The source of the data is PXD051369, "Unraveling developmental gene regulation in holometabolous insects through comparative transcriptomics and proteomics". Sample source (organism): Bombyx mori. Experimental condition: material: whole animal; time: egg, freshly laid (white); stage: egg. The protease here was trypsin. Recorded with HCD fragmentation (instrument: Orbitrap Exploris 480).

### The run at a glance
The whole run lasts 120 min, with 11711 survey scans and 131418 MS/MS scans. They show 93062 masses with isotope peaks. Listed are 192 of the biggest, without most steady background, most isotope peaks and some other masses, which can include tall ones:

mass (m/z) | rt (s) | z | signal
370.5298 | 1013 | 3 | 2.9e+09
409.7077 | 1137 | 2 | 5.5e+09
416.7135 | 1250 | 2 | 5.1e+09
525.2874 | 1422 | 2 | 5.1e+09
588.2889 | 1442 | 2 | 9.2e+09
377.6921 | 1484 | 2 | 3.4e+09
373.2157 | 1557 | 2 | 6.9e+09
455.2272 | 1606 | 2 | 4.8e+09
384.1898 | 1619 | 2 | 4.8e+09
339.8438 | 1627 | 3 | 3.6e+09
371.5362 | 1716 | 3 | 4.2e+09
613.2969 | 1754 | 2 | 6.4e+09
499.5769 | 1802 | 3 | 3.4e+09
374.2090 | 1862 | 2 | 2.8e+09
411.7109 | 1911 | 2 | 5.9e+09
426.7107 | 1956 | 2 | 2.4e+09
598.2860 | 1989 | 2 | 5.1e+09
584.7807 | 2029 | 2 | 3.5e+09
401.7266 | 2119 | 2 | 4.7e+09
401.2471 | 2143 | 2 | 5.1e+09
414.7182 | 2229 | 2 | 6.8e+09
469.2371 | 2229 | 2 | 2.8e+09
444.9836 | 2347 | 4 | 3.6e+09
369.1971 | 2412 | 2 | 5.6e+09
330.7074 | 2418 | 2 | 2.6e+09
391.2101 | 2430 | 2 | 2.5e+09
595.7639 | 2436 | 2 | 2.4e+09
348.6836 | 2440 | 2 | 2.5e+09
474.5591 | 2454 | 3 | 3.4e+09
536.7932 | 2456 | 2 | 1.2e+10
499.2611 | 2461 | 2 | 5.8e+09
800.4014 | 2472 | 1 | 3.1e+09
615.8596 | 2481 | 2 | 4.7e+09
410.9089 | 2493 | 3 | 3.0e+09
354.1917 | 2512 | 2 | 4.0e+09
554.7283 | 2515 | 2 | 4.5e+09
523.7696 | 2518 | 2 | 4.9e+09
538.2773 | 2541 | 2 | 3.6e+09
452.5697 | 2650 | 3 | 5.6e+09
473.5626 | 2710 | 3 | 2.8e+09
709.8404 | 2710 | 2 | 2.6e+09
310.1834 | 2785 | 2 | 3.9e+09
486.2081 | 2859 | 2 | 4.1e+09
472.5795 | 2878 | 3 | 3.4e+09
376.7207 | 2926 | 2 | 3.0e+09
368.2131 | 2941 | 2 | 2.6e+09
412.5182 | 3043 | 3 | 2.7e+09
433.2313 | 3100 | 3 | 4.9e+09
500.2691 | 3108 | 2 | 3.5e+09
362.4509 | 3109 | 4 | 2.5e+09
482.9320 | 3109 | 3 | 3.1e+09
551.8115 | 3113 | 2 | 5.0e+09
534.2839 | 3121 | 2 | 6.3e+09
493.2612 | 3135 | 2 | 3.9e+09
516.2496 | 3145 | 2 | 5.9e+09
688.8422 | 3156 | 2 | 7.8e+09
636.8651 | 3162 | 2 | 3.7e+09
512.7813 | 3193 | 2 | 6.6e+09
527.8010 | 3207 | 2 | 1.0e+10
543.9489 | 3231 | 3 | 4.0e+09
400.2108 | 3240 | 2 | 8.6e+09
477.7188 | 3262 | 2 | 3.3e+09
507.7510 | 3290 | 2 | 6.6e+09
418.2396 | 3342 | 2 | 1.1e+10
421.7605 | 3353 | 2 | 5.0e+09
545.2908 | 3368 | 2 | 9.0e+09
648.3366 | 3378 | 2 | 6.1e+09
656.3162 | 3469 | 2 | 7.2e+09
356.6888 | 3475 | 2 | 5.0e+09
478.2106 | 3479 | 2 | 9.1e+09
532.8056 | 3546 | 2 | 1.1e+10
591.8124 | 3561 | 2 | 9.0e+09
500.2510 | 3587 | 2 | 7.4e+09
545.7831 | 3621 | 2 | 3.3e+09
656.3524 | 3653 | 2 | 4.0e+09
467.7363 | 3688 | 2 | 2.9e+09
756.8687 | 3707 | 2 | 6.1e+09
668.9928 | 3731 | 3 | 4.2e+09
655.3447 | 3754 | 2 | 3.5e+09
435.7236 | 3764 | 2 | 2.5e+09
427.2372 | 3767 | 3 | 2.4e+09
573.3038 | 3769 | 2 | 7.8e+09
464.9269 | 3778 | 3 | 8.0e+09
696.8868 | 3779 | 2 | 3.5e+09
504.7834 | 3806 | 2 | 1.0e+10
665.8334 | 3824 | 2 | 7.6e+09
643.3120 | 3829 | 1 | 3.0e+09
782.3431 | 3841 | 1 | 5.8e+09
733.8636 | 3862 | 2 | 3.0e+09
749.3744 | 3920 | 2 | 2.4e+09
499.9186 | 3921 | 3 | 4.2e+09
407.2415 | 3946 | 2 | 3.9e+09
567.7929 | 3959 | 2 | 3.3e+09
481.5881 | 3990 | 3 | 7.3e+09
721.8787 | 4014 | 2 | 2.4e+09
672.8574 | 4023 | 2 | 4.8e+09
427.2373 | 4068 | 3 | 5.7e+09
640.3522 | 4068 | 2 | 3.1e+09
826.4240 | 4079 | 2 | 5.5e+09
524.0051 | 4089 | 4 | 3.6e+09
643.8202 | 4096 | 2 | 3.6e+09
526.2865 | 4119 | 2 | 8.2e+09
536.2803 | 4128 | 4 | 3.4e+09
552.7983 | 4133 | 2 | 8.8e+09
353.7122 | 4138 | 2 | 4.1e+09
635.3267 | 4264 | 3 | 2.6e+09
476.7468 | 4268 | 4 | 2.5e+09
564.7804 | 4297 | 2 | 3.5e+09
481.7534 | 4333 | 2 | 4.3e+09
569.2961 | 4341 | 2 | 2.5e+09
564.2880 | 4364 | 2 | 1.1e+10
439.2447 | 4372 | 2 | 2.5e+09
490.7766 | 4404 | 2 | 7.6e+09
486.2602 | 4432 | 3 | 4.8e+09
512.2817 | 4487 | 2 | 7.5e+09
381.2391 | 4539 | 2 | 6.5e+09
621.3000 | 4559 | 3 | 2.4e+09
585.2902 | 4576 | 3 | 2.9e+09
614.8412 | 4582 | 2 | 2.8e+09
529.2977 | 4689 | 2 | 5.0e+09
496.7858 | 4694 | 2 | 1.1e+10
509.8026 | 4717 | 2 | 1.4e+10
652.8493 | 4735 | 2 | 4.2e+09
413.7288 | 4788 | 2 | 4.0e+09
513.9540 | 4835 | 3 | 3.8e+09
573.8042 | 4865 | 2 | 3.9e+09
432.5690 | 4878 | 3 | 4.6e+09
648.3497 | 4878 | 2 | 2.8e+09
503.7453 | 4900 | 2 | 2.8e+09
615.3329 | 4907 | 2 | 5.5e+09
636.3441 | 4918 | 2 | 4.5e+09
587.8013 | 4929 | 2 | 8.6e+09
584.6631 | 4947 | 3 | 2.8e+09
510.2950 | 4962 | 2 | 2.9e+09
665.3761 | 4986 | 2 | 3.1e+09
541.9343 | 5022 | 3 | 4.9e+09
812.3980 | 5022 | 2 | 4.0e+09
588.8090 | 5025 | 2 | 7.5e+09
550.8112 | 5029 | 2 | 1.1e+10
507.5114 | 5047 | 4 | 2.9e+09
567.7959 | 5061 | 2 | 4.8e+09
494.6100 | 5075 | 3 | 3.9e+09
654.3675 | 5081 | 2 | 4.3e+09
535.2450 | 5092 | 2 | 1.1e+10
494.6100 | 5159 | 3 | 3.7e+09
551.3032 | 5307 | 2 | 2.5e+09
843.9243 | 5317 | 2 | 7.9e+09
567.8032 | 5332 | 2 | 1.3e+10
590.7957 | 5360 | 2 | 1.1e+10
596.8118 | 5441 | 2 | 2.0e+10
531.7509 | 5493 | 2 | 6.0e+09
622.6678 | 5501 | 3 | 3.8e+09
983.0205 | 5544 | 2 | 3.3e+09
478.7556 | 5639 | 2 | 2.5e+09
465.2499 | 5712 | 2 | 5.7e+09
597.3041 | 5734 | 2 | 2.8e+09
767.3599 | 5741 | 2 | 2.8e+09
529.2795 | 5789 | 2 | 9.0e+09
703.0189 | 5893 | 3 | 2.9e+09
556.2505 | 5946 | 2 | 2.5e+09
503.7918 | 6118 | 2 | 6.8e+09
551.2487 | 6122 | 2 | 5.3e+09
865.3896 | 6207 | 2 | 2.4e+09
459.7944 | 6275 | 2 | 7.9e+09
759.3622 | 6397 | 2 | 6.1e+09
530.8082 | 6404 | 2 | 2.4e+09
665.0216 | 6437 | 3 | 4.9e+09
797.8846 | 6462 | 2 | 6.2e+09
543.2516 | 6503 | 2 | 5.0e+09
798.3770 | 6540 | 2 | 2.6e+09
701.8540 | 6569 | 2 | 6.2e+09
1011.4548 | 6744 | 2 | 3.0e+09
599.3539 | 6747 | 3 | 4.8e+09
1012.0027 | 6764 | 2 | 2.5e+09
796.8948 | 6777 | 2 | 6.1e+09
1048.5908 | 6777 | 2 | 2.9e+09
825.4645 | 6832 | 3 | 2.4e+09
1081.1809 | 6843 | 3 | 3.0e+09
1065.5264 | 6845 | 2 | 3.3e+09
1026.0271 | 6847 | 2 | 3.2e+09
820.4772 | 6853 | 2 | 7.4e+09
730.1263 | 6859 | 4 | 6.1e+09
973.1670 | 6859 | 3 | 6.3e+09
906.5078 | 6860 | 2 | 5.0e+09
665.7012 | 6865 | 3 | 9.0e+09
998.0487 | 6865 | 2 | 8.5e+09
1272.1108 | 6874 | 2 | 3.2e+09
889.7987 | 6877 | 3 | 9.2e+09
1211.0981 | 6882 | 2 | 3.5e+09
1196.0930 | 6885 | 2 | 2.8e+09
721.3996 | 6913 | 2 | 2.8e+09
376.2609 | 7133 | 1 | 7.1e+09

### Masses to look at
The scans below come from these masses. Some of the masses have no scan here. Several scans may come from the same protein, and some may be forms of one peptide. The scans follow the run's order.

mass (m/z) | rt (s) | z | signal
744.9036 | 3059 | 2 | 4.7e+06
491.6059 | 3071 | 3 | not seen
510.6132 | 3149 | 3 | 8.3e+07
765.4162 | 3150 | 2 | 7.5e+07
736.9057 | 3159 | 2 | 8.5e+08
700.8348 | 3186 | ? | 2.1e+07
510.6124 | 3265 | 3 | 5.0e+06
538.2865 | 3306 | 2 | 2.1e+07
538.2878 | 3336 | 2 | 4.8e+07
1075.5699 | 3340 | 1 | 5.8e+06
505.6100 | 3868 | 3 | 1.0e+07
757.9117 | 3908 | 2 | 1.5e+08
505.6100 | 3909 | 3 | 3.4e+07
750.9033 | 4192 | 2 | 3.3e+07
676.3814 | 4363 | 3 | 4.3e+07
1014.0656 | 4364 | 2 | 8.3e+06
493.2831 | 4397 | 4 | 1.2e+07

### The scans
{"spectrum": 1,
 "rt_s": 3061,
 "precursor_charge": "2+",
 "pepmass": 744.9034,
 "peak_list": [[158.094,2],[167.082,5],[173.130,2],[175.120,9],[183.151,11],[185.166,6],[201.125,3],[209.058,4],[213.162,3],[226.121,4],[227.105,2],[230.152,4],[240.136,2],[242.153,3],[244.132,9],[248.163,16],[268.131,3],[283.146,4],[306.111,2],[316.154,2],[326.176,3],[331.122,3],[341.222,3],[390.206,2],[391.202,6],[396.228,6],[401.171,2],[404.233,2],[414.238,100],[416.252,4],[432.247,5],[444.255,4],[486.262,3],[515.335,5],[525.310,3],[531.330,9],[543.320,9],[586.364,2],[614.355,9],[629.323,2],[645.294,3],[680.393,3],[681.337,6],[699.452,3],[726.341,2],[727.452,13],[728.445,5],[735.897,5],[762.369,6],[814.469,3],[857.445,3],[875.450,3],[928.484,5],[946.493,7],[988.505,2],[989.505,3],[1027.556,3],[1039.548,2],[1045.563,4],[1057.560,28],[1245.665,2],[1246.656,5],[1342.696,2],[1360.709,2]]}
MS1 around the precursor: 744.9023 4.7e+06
Sequences that fit: {"KDSLVAISQDP[Oxidation]ATK": 0.75}
Protein: Vitellogenin (VG, Q27309), if the peptide is right
Peak annotations: 173.130 internal SL-CO, 185.166 internal LV-CO, 201.125 internal SL, 213.162 internal LV, 226.121 b2-H2O, 227.105 b2-NH3, 230.152 y2-H2O, 244.132 b2, 248.163 y2, 316.154 internal DSL, 401.171 internal DP[Oxidation]AT, 414.238 y4-H2O, 416.252 a4, 432.247 y4, 444.255 b4, 525.310 b5-H2O, 543.320 b5, 586.364 a6, 614.355 b6, 735.897 precursor-H2O²⁺, 762.369 y7, 814.469 b8, 857.445 y8-H2O, 875.450 y8, 928.484 y9-H2O, 946.493 y9, 1027.556 y10-H2O, 1039.548 b10-H2O, 1045.563 y10, 1057.560 b10, 1245.665 y12, 1342.696 b13, 1360.709 y13

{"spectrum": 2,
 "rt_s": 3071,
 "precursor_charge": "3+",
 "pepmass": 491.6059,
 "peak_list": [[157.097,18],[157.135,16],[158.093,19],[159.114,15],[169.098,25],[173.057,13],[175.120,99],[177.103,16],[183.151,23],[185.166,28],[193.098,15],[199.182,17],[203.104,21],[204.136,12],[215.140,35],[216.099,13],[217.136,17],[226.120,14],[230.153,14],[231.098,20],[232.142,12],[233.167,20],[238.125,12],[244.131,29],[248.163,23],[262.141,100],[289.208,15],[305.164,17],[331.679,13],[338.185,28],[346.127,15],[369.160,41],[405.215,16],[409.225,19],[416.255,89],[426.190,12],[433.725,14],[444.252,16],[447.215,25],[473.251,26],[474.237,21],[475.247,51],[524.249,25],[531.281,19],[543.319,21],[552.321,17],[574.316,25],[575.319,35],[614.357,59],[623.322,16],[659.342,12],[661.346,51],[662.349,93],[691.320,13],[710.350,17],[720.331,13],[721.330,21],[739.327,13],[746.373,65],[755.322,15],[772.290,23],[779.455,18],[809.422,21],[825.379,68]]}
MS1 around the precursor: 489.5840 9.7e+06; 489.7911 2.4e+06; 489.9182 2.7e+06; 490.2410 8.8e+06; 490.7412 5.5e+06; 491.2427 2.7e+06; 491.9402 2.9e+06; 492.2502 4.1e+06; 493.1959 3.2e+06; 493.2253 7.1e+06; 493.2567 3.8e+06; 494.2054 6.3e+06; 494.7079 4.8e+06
Sequences that fit: {"KDSLVAISQDPATK": 0.99}
Protein: Vitellogenin (VG, Q27309)
Peak annotations: 226.120 b2-H2O, 230.153 y2-H2O, 244.131 b2, 248.163 y2, 416.255 y4, 444.252 b4, 531.281 y5, 543.319 b5, 614.357 b6, 659.342 y6, 746.373 y7

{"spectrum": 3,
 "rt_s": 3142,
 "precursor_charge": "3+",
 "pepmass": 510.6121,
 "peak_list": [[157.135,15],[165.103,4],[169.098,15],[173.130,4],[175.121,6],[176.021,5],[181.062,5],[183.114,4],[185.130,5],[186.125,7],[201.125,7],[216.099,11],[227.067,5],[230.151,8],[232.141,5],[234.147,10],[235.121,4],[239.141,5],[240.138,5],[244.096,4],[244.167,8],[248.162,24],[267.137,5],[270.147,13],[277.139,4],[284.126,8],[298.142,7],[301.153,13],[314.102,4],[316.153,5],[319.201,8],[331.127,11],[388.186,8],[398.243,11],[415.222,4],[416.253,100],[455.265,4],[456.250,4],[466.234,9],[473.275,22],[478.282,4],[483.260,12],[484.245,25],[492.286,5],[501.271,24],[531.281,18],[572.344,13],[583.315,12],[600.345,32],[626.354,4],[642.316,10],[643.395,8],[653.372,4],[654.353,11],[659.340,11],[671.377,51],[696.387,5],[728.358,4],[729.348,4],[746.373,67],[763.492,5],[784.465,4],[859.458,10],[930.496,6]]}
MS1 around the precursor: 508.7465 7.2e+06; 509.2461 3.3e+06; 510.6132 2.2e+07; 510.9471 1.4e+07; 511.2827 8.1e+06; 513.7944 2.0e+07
Relative to scan 2, the neutral mass is about 57.02 Da heavier. Recurring here: scan 2's y2, y4, y5, y6 and y7. Shifted by that mass: scan 2's b2 to 301.153, b4 to 501.271, b5 to 600.345, b6 to 671.377.
Sequences that fit: {"[Carbamidomethyl]-KDSLVAISQDPATK": 0.85, "K[Carbamidomethyl]DSLVAISQDPATK": 0.05}
Protein: Vitellogenin (VG, Q27309)
Peak annotations (top candidate): 157.135 internal AI-CO, 169.098 internal PA, 173.130 internal SL-CO, 183.114 internal SL-H2O, 185.130 internal AI, 186.125 b1, 201.125 internal SL, 216.099 internal SQ, 230.151 y2-H2O, 244.096 internal QD, 248.162 y2, 270.147 internal PAT, 284.126 b2-NH3, 298.142 internal DSL-H2O, 301.153 b2, 316.153 internal DSL, 319.201 y3, 331.127 internal SQD, 388.186 b3, 398.243 y4-H2O, 415.222 internal DSLV, 416.253 y4, 473.275 a4, 483.260 b4-H2O, 484.245 b4-NH3, 501.271 b4, 531.281 y5, 572.344 a5, 583.315 b5-NH3, 600.345 b5, 642.316 y6-NH3, 653.372 b6-H2O, 654.353 b6-NH3, 659.340 y6, 671.377 b6, 728.358 y7-H2O, 729.348 y7-NH3, 746.373 y7, 784.465 b7, 859.458 y8, 930.496 y9

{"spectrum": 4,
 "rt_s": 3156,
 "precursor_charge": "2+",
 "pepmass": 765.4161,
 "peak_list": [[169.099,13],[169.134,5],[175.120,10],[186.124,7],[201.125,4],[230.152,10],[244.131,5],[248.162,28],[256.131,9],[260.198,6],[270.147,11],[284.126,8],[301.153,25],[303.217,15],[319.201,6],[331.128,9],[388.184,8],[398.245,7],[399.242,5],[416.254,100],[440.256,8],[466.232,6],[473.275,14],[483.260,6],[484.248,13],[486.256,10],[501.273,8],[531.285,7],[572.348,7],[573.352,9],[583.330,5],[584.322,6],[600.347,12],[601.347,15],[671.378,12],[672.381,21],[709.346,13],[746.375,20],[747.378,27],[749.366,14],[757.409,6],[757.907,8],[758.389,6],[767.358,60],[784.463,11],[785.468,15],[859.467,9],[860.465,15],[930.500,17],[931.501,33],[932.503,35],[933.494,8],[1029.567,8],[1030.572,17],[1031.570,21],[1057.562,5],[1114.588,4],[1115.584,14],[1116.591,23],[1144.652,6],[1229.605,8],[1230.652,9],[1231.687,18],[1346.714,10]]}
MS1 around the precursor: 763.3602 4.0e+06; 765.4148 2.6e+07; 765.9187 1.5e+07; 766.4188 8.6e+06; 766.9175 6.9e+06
Same neutral mass as scan 3, in a different charge state and at about the same time. Shared peaks include scan 3's b7, y2, y3, y4, y5, y7, y8 and y9.
Sequences that fit: {"[Carbamidomethyl]-KDSLVAISQDPATK": 0.60, "K[Carbamidomethyl]DSLVAISQDPATK": 0.30}
Protein: Vitellogenin (VG, Q27309)
Peak annotations (top candidate): 186.124 b1, 230.152 y2-H2O, 248.162 y2, 270.147 internal PAT, 284.126 b2-NH3, 301.153 b2, 319.201 y3, 331.128 internal SQD, 388.184 b3, 398.245 y4-H2O, 416.254 y4, 473.275 a4, 483.260 b4-H2O, 484.248 b4-NH3, 501.273 b4, 531.285 y5, 572.348 a5, 600.347 b5, 671.378 b6, 746.375 y7, 784.463 b7, 859.467 y8, 930.500 y9, 1029.567 y10, 1114.588 b10

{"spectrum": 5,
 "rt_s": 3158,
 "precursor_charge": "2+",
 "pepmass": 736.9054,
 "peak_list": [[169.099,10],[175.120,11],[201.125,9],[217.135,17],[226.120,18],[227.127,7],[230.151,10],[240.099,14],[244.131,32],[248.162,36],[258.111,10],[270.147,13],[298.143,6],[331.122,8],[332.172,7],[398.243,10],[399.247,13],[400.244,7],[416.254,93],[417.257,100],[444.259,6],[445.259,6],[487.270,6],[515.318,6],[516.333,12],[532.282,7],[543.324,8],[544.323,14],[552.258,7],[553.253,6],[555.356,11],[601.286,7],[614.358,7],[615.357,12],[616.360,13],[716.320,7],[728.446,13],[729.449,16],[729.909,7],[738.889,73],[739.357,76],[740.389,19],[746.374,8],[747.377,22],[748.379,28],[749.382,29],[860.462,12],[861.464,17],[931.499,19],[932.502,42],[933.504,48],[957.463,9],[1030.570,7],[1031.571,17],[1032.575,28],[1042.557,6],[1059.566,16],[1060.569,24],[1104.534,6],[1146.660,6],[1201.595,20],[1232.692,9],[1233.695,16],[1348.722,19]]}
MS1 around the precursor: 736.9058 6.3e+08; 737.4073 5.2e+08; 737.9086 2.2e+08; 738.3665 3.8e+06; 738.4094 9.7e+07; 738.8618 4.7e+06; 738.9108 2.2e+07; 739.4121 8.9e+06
The same neutral mass as scan 2, at another charge. Recurring here: that scan's b2, b6, y2, y4 and y7.
Sequences that fit: {"KDSLVAISQDPATK": 0.90}
Protein: Vitellogenin (VG, Q27309)
Peak annotations: 226.120 b2-H2O, 230.151 y2-H2O, 244.131 b2, 248.162 y2, 398.243 y4-H2O, 416.254 y4, 614.358 b6, 746.374 y7

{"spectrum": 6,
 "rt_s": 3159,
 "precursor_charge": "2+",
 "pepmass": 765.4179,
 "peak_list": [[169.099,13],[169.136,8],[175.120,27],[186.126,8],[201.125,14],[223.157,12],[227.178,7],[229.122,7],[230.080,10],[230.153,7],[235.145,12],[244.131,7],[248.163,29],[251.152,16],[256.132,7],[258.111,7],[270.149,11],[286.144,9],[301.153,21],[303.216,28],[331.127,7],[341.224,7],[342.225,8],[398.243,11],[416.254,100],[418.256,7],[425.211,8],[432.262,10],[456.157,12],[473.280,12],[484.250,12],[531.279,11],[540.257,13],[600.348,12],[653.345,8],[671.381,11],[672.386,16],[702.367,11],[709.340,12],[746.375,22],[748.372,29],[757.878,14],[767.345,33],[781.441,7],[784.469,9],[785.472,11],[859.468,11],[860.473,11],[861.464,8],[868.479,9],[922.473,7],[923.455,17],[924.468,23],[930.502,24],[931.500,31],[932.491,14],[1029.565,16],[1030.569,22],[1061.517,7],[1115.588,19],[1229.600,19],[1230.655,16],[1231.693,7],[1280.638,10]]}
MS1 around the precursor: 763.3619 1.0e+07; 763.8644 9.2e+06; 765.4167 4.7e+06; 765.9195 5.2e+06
The same neutral mass as scan 3, in a different charge state and at about the same time. A modification may sit on another residue here, which would move the fragments between the two sites. Shared peaks include scan 3's b6, b7, y2, y4, y5, y7, y8 and y9.
Sequences that fit: {"K[Carbamidomethyl]DSLVAISQDPATK": 0.55, "[Carbamidomethyl]-KDSLVAISQDPATK": 0.35}
Protein: Vitellogenin (VG, Q27309)
Peak annotations (top candidate): 230.153 y2-H2O, 248.163 y2, 270.149 internal PAT, 301.153 b2, 331.127 internal SQD, 398.243 y4-H2O, 416.254 y4, 484.250 b4-NH3, 531.279 y5, 600.348 b5, 671.381 b6, 746.375 y7, 784.469 b7, 859.468 y8, 860.473 y8 iso1, 930.502 y9, 1029.565 y10

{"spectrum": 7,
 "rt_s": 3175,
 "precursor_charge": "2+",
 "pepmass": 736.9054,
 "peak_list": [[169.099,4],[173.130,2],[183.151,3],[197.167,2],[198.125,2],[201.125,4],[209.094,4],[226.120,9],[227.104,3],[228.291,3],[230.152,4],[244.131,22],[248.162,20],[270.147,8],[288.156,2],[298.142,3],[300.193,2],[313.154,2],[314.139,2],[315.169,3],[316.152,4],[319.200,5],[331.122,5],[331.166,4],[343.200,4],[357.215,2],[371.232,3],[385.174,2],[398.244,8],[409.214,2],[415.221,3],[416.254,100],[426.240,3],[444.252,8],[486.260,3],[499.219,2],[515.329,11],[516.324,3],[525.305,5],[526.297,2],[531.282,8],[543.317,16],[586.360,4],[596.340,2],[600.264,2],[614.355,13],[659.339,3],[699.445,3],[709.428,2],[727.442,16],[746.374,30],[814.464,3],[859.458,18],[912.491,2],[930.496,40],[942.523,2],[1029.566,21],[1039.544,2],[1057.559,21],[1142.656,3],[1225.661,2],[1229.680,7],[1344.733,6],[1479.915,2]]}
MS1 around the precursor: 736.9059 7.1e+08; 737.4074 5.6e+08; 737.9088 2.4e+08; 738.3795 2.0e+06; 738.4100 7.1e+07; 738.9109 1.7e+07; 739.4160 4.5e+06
Same precursor as scan 5 and at about the same time. The peaks in common include that scan's b2, b6, y2, y4 and y7.
Sequences that fit: {"KDSLVAISQDPATK": 0.99}
Protein: Vitellogenin (VG, Q27309)
Peak annotations: 169.099 internal PA, 173.130 internal SL-CO, 201.125 internal SL, 226.120 b2-H2O, 227.104 b2-NH3, 230.152 y2-H2O, 244.131 b2, 248.162 y2, 270.147 internal PAT, 298.142 internal DSL-H2O, 300.193 internal SLV, 313.154 b3-H2O, 314.139 b3-NH3, 316.152 internal DSL, 319.200 y3, 331.166 b3, 371.232 internal SLVA, 385.174 internal DPAT, 398.244 y4-H2O, 415.221 internal DSLV, 416.254 y4, 426.240 b4-H2O, 444.252 b4, 525.305 b5-H2O, 526.297 b5-NH3, 531.282 y5, 543.317 b5, 586.360 a6, 596.340 b6-H2O, 614.355 b6, 659.339 y6, 699.445 a7, 709.428 b7-H2O, 727.442 b7, 746.374 y7, 814.464 b8, 859.458 y8, 912.491 y9-H2O, 930.496 y9, 942.523 b9, 1029.566 y10, 1039.544 b10-H2O, 1057.559 b10, 1142.656 y11, 1225.661 b12, 1229.680 y12

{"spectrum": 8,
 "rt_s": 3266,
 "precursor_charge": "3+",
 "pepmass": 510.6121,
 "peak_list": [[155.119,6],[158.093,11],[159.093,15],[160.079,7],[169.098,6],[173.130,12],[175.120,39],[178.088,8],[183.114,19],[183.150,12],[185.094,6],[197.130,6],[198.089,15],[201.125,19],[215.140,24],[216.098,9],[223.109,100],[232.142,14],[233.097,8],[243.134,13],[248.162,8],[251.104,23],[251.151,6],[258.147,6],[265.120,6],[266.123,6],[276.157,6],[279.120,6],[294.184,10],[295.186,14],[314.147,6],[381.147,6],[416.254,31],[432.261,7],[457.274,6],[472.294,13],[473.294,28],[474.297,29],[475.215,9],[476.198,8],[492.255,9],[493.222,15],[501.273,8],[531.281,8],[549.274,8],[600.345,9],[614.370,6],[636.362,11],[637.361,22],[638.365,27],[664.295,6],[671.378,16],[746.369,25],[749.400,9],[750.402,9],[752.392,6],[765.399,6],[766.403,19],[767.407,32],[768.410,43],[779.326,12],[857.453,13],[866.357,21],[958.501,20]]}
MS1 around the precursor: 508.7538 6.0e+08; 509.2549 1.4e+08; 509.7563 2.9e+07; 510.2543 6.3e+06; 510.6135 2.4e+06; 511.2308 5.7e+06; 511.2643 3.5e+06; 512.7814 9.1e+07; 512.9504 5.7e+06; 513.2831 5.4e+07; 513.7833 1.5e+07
Sequences that fit: {"K[Carbamidomethyl]DSLVAISQDPATK": 0.35}
Protein: Vitellogenin (VG, Q27309), if the peptide is right
Peak annotations: 248.162 y2, 416.254 y4, 501.273 b4, 531.281 y5, 600.345 b5, 671.378 b6, 746.369 y7

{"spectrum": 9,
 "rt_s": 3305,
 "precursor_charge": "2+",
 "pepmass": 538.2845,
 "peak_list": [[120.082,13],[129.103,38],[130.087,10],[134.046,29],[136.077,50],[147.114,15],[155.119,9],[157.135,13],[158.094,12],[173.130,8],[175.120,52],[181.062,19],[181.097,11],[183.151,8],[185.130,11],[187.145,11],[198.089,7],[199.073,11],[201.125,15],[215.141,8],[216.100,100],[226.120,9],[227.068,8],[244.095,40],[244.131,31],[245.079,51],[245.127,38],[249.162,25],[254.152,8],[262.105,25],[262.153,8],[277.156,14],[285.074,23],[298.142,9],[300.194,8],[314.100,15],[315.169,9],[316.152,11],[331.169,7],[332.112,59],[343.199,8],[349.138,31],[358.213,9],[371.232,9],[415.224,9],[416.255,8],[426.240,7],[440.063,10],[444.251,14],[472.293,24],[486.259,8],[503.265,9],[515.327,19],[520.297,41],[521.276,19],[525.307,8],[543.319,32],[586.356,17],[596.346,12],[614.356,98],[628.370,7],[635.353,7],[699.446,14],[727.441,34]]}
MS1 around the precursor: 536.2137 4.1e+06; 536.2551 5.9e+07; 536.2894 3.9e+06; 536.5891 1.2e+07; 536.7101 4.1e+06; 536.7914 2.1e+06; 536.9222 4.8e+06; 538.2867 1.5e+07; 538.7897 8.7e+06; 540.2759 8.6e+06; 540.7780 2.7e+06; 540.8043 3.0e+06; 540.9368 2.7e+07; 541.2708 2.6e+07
Against scan 2, this peptide measures about 397.24 Da lighter. Shared peaks include scan 2's b2, b4, b5 and b6. Shifted by that mass: that scan's y6 to 262.105 (y2 here), y7 to 349.138 (y3 here).
Sequences that fit: {"KDSLVAISQD": 0.90}
Protein: Vitellogenin (VG, Q27309)
Peak annotations: 134.046 y1, 226.120 b2-H2O, 244.095 y2-H2O, 244.131 b2, 245.079 y2-NH3, 262.105 y2, 298.142 internal DSL-H2O, 300.194 internal SLV, 316.152 internal DSL, 332.112 y3-NH3, 349.138 y3, 371.232 internal SLVA, 415.224 internal DSLV, 416.255 a4, 426.240 b4-H2O, 444.251 b4, 515.327 a5, 525.307 b5-H2O, 543.319 b5, 596.346 b6-H2O, 614.356 b6, 699.446 a7, 727.441 b7

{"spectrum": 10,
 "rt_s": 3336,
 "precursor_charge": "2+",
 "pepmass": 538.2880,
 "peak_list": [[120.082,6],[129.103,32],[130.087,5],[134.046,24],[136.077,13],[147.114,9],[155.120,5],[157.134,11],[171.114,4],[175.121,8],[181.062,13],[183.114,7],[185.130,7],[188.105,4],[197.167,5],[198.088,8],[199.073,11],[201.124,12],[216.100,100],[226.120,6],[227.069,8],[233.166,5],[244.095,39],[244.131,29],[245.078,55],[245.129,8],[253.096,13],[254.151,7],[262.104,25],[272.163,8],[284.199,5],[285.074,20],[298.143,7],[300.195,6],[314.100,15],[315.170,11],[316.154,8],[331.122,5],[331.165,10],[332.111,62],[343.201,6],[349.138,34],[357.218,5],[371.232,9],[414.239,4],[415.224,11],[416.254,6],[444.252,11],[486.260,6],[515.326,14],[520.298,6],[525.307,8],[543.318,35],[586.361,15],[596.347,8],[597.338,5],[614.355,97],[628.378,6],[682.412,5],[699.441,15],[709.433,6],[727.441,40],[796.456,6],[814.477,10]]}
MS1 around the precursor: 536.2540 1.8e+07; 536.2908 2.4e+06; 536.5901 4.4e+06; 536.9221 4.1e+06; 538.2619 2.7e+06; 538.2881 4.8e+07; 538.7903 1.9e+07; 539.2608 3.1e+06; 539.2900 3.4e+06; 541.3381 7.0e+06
Same precursor as scan 9. The peaks in common include that scan's b2, b4, b5, b6, b7, y1, y2 and y3.
Sequences that fit: {"KDSLVAISQD": 0.99}
Protein: Vitellogenin (VG, Q27309)
Peak annotations: 134.046 y1, 157.134 internal AI-CO, 171.114 internal VA, 183.114 internal SL-H2O, 185.130 internal AI, 188.105 internal SQ-CO, 198.088 internal SQ-H2O, 201.124 internal SL, 216.100 internal SQ, 226.120 b2-H2O, 244.095 y2-H2O, 244.131 b2, 245.078 y2-NH3, 262.104 y2, 272.163 b5²⁺, 284.199 internal LVA, 298.143 internal DSL-H2O, 300.195 internal SLV, 316.154 internal DSL, 331.165 b3, 332.111 y3-NH3, 349.138 y3, 371.232 internal SLVA, 415.224 internal DSLV, 416.254 a4, 444.252 b4, 515.326 a5, 525.307 b5-H2O, 543.318 b5, 586.361 a6, 596.347 b6-H2O, 614.355 b6, 699.441 a7, 709.433 b7-H2O, 727.441 b7, 796.456 b8-H2O, 814.477 b8

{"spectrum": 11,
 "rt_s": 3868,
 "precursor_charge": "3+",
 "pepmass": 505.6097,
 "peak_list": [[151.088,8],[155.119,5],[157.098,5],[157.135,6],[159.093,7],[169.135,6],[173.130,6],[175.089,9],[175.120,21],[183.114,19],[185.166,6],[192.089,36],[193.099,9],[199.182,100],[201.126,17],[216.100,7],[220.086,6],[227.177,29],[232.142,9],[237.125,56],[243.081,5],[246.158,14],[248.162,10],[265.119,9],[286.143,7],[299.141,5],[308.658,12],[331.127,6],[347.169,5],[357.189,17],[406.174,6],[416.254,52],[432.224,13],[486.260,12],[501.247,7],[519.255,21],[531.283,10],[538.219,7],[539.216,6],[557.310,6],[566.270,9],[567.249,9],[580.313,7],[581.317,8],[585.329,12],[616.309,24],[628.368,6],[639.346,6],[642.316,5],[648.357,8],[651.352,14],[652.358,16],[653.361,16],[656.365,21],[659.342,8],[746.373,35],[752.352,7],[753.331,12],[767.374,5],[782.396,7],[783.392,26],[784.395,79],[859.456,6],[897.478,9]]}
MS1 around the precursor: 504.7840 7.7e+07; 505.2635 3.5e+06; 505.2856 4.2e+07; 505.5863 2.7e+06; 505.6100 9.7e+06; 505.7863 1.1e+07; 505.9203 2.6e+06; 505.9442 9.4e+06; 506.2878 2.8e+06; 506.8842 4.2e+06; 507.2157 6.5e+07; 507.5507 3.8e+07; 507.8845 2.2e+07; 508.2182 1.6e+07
Sequences that fit: {"[Acetyl]-KDSLVAISQDPATK": 0.45, "K[Acetyl]DSLVAISQDPATK": 0.40}
Protein: Vitellogenin (VG, Q27309)
Peak annotations (top candidate): 248.162 y2, 286.143 b2, 416.254 y4, 486.260 b4, 531.283 y5, 585.329 b5, 628.368 a6, 639.346 b6-NH3, 642.316 y6-NH3, 656.365 b6, 659.342 y6, 746.373 y7, 859.456 y8

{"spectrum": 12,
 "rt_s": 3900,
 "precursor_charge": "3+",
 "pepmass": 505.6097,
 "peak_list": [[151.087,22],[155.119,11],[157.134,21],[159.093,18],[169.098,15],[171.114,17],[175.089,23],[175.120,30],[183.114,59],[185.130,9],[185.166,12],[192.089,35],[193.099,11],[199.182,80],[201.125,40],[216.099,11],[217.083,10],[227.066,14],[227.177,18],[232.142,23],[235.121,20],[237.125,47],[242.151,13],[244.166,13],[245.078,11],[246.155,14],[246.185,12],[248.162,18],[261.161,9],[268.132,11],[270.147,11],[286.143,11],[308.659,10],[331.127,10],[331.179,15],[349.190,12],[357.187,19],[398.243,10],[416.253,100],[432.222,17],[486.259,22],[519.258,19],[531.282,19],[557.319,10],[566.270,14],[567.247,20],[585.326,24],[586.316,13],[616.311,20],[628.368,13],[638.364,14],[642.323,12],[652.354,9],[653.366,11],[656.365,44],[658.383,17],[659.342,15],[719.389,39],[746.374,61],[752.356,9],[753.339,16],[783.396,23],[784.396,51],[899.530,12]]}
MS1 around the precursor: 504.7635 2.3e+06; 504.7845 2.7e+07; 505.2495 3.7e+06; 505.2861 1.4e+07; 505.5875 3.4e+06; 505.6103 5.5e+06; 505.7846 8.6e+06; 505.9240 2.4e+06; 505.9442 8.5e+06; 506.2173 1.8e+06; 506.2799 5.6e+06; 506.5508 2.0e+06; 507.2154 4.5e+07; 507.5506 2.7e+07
Against scan 3, this peptide measures about 15.01 Da lighter. The peaks in common include scan 3's y2, y4, y5, y6 and y7. Moved by the same mass: scan 3's b1 to 171.114, b2 to 286.143, b4 to 486.259, b5 to 585.326, b6 to 656.365.
Sequences that fit: {"[Acetyl]-KDSLVAISQDPATK": 0.80, "K[Acetyl]DSLVAISQDPATK": 0.05}
Protein: Vitellogenin (VG, Q27309)
Peak annotations (top candidate): 171.114 b1, 235.121 b4-NH3²⁺, 248.162 y2, 268.132 b2-H2O, 270.147 internal PAT, 286.143 b2, 331.127 internal SQD, 398.243 y4-H2O, 416.253 y4, 486.259 b4, 531.282 y5, 585.326 b5, 628.368 a6, 656.365 b6, 659.342 y6, 746.374 y7

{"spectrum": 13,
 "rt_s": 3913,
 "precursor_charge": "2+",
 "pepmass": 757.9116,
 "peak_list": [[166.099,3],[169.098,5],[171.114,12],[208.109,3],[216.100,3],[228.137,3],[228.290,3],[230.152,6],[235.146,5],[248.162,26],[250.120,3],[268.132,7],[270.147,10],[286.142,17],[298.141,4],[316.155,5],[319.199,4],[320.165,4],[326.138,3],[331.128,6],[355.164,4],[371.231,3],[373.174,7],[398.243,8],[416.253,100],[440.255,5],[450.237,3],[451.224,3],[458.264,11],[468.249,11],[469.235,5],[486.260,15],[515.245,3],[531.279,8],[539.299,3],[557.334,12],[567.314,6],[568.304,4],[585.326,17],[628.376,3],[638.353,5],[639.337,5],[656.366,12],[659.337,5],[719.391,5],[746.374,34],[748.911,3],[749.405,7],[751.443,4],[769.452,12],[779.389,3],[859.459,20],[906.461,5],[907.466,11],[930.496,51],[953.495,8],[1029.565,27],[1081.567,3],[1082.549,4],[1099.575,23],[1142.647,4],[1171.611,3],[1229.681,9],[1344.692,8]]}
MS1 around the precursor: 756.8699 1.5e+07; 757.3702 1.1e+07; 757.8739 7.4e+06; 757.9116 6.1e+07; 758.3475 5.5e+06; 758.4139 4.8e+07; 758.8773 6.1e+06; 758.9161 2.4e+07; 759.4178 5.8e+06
Relative to scan 3, the neutral mass is about 15.01 Da lighter. Shared peaks include scan 3's y2, y3, y4, y5, y6, y7, y8 and y9. Shifted by that mass: scan 3's b1 to 171.114, b2 to 286.142, b3 to 373.174, b4 to 486.260, b5 to 585.326.
Sequences that fit: {"[Acetyl]-KDSLVAISQDPATK": 0.90}
Protein: Vitellogenin (VG, Q27309)
Peak annotations: 169.098 internal PA, 171.114 b1, 216.100 internal SQ, 230.152 y2-H2O, 248.162 y2, 268.132 b2-H2O, 270.147 internal PAT, 286.142 b2, 298.141 internal DSL-H2O, 316.155 internal DSL, 319.199 y3, 331.128 internal SQD, 355.164 b3-H2O, 371.231 internal SLVA, 373.174 b3, 398.243 y4-H2O, 416.253 y4, 458.264 a4, 468.249 b4-H2O, 469.235 b4-NH3, 486.260 b4, 531.279 y5, 557.334 a5, 567.314 b5-H2O, 568.304 b5-NH3, 585.326 b5, 638.353 b6-H2O, 639.337 b6-NH3, 656.366 b6, 659.337 y6, 746.374 y7, 748.911 precursor-H2O²⁺, 749.405 precursor-NH3²⁺, 751.443 b7-H2O, 769.452 b7, 859.459 y8, 930.496 y9, 1029.565 y10, 1081.567 b10-H2O, 1082.549 b10-NH3, 1099.575 b10, 1142.647 y11, 1229.681 y12

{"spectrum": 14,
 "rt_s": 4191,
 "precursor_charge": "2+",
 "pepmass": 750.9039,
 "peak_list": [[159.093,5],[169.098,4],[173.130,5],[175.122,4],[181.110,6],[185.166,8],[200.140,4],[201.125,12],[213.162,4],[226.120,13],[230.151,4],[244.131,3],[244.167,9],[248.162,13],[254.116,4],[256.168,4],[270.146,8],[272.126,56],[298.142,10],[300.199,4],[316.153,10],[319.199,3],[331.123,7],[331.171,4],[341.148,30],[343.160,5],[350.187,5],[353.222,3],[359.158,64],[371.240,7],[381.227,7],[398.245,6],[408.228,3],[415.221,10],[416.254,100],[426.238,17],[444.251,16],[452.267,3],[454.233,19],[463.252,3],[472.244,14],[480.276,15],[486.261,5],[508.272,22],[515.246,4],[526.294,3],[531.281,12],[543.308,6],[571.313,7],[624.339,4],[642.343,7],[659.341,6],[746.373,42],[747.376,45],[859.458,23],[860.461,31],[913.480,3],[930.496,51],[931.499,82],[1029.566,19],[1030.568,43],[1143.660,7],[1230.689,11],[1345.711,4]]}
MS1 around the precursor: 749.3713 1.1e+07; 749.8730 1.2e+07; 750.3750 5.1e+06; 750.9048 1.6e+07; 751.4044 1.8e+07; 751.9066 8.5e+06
Compared with scan 5, the neutral mass is about 28.00 Da heavier. The peaks in common include scan 5's y2, y4 and y7. Shifted by that mass: scan 5's b2 to 272.126.
Sequences that fit: {"K[Formyl]DSLVAISQDPATK": 0.90}
Protein: Vitellogenin (VG, Q27309)
Peak annotations: 169.098 internal PA, 173.130 internal SL-CO, 185.166 internal LV-CO, 201.125 internal SL, 213.162 internal LV, 230.151 y2-H2O, 244.131 a2, 248.162 y2, 254.116 b2-H2O, 270.146 internal PAT, 272.126 b2, 298.142 internal DSL-H2O, 316.153 internal DSL, 319.199 y3, 341.148 b3-H2O, 359.158 b3, 398.245 y4-H2O, 415.221 internal DSLV, 416.254 y4, 444.251 a4, 454.233 b4-H2O, 472.244 b4, 531.281 y5, 571.313 b5, 624.339 b6-H2O, 659.341 y6, 746.373 y7, 859.458 y8, 930.496 y9, 1029.566 y10

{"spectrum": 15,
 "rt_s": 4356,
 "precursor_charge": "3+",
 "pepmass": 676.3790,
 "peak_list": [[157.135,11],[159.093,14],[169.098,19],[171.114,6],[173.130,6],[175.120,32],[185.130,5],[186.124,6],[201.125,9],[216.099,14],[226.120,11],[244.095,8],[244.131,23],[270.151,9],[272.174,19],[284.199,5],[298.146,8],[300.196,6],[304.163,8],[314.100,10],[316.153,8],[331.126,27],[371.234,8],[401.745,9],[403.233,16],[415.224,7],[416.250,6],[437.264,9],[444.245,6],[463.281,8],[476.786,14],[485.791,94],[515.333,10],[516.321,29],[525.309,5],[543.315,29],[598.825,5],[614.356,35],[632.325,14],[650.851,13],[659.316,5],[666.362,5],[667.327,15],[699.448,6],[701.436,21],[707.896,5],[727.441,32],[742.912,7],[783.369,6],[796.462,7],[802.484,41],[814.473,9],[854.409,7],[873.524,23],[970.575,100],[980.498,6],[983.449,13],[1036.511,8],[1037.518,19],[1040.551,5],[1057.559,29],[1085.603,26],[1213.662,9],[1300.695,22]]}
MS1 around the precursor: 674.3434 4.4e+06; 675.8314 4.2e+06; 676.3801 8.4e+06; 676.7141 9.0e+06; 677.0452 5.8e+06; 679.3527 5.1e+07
Relative to scan 5, the neutral mass is about 554.32 Da heavier. The peaks in common include scan 5's b2 and b6. Shifted by that mass: that scan's y2 to 802.484 (y6 here), y4 to 970.575 (y8 here), y7 to 1300.695 (y11 here).
Sequences that fit: {"KDSLVAISQDPATK[Carbamidomethyl]IVER": 0.90}
Protein: Vitellogenin (VG, Q27309)
Peak annotations: 157.135 internal AI-CO, 169.098 internal PA, 171.114 internal VA, 173.130 internal SL-CO, 175.120 y1, 185.130 internal AI, 201.125 internal SL, 216.099 internal SQ, 226.120 b2-H2O, 244.095 internal QD, 244.131 b2, 284.199 internal LVA, 300.196 internal SLV, 304.163 y2, 316.153 internal DSL, 331.126 internal SQD, 371.234 internal SLVA, 401.745 y6²⁺, 403.233 y3, 415.224 internal DSLV, 416.250 a4, 437.264 y7²⁺, 444.245 b4, 476.786 y8-H2O²⁺, 485.791 y8²⁺, 516.321 y4, 525.309 b5-H2O, 543.315 b5, 598.825 y10-NH3²⁺, 614.356 b6, 650.851 y11²⁺, 699.448 a7, 701.436 y5, 727.441 b7, 742.912 y13²⁺, 796.462 b8-H2O, 802.484 y6, 814.473 b8, 873.524 y7, 970.575 y8, 1057.559 b10, 1085.603 y9, 1213.662 y10, 1300.695 y11

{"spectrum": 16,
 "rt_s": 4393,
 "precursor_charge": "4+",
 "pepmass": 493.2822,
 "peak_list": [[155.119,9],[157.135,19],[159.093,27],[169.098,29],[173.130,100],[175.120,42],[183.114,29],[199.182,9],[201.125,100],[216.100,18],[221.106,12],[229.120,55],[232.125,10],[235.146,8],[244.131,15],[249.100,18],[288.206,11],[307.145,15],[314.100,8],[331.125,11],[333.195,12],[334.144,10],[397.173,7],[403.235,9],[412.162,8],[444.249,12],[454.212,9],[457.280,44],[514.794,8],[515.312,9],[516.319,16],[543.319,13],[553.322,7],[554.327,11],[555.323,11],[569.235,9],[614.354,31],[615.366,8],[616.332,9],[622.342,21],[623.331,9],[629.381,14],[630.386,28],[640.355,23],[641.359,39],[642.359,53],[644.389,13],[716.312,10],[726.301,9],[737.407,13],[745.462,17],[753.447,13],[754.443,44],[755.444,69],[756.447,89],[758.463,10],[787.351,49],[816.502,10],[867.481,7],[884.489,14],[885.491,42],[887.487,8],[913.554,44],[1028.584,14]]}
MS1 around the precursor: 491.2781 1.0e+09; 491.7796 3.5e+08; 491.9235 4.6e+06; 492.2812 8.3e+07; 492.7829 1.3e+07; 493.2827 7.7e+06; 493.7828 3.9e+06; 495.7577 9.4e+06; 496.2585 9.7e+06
Relative to scan 15, the neutral mass is about 57.02 Da lighter. The peaks in common include that scan's b2, b4, b5, b6, y1, y3 and y4. Shifted by that mass, divided by the ion's charge: that scan's y6 to 745.462, y7 to 816.502, y8 to 913.554, y8²⁺ to 457.280, y9 to 1028.584.
Sequences that fit: {"KDSLVAISQDPATKIVER": 0.99}
Protein: Vitellogenin (VG, Q27309)
Peak annotations: 175.120 y1, 244.131 b2, 331.125 internal SQD, 403.235 y3, 444.249 b4, 457.280 y8²⁺, 514.794 y9²⁺, 516.319 y4, 543.319 b5, 614.354 b6, 622.342 y11²⁺, 745.462 y6, 816.502 y7, 913.554 y8, 1028.584 y9

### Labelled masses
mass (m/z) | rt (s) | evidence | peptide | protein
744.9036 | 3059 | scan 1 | KDSLVAISQDP[Oxidation]ATK (uncertain) | VG, if the peptide is right
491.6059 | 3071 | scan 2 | KDSLVAISQDPATK | VG
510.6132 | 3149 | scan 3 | [Carbamidomethyl]-KDSLVAISQDPATK (site uncertain) | VG
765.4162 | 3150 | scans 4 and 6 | [Carbamidomethyl]-KDSLVAISQDPATK (site uncertain) | VG
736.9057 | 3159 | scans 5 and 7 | KDSLVAISQDPATK | VG
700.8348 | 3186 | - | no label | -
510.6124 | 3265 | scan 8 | K[Carbamidomethyl]DSLVAISQDPATK (only a guess) | VG, if the peptide is right
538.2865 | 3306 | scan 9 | KDSLVAISQD | VG
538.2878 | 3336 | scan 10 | KDSLVAISQD | VG
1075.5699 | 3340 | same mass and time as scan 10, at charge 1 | KDSLVAISQD | VG
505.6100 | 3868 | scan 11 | [Acetyl]-KDSLVAISQDPATK (site uncertain) | VG
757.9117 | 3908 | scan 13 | [Acetyl]-KDSLVAISQDPATK | VG
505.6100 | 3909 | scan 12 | [Acetyl]-KDSLVAISQDPATK (site uncertain) | VG
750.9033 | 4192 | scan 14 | K[Formyl]DSLVAISQDPATK | VG
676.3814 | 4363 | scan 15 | KDSLVAISQDPATK[Carbamidomethyl]IVER | VG
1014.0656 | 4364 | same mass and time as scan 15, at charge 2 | KDSLVAISQDPATK[Carbamidomethyl]IVER | VG
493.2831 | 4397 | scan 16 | KDSLVAISQDPATKIVER | VG

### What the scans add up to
- Scans 2, 3, 4, 5, 6, 7, 9, 10, 11, 12, 13, 14, 15 and 16: 3 peptides of Vitellogenin (VG, Q27309). These scans cover residues 1058-1075 of its 1782 residues. Scans 1 and 8 may belong here too.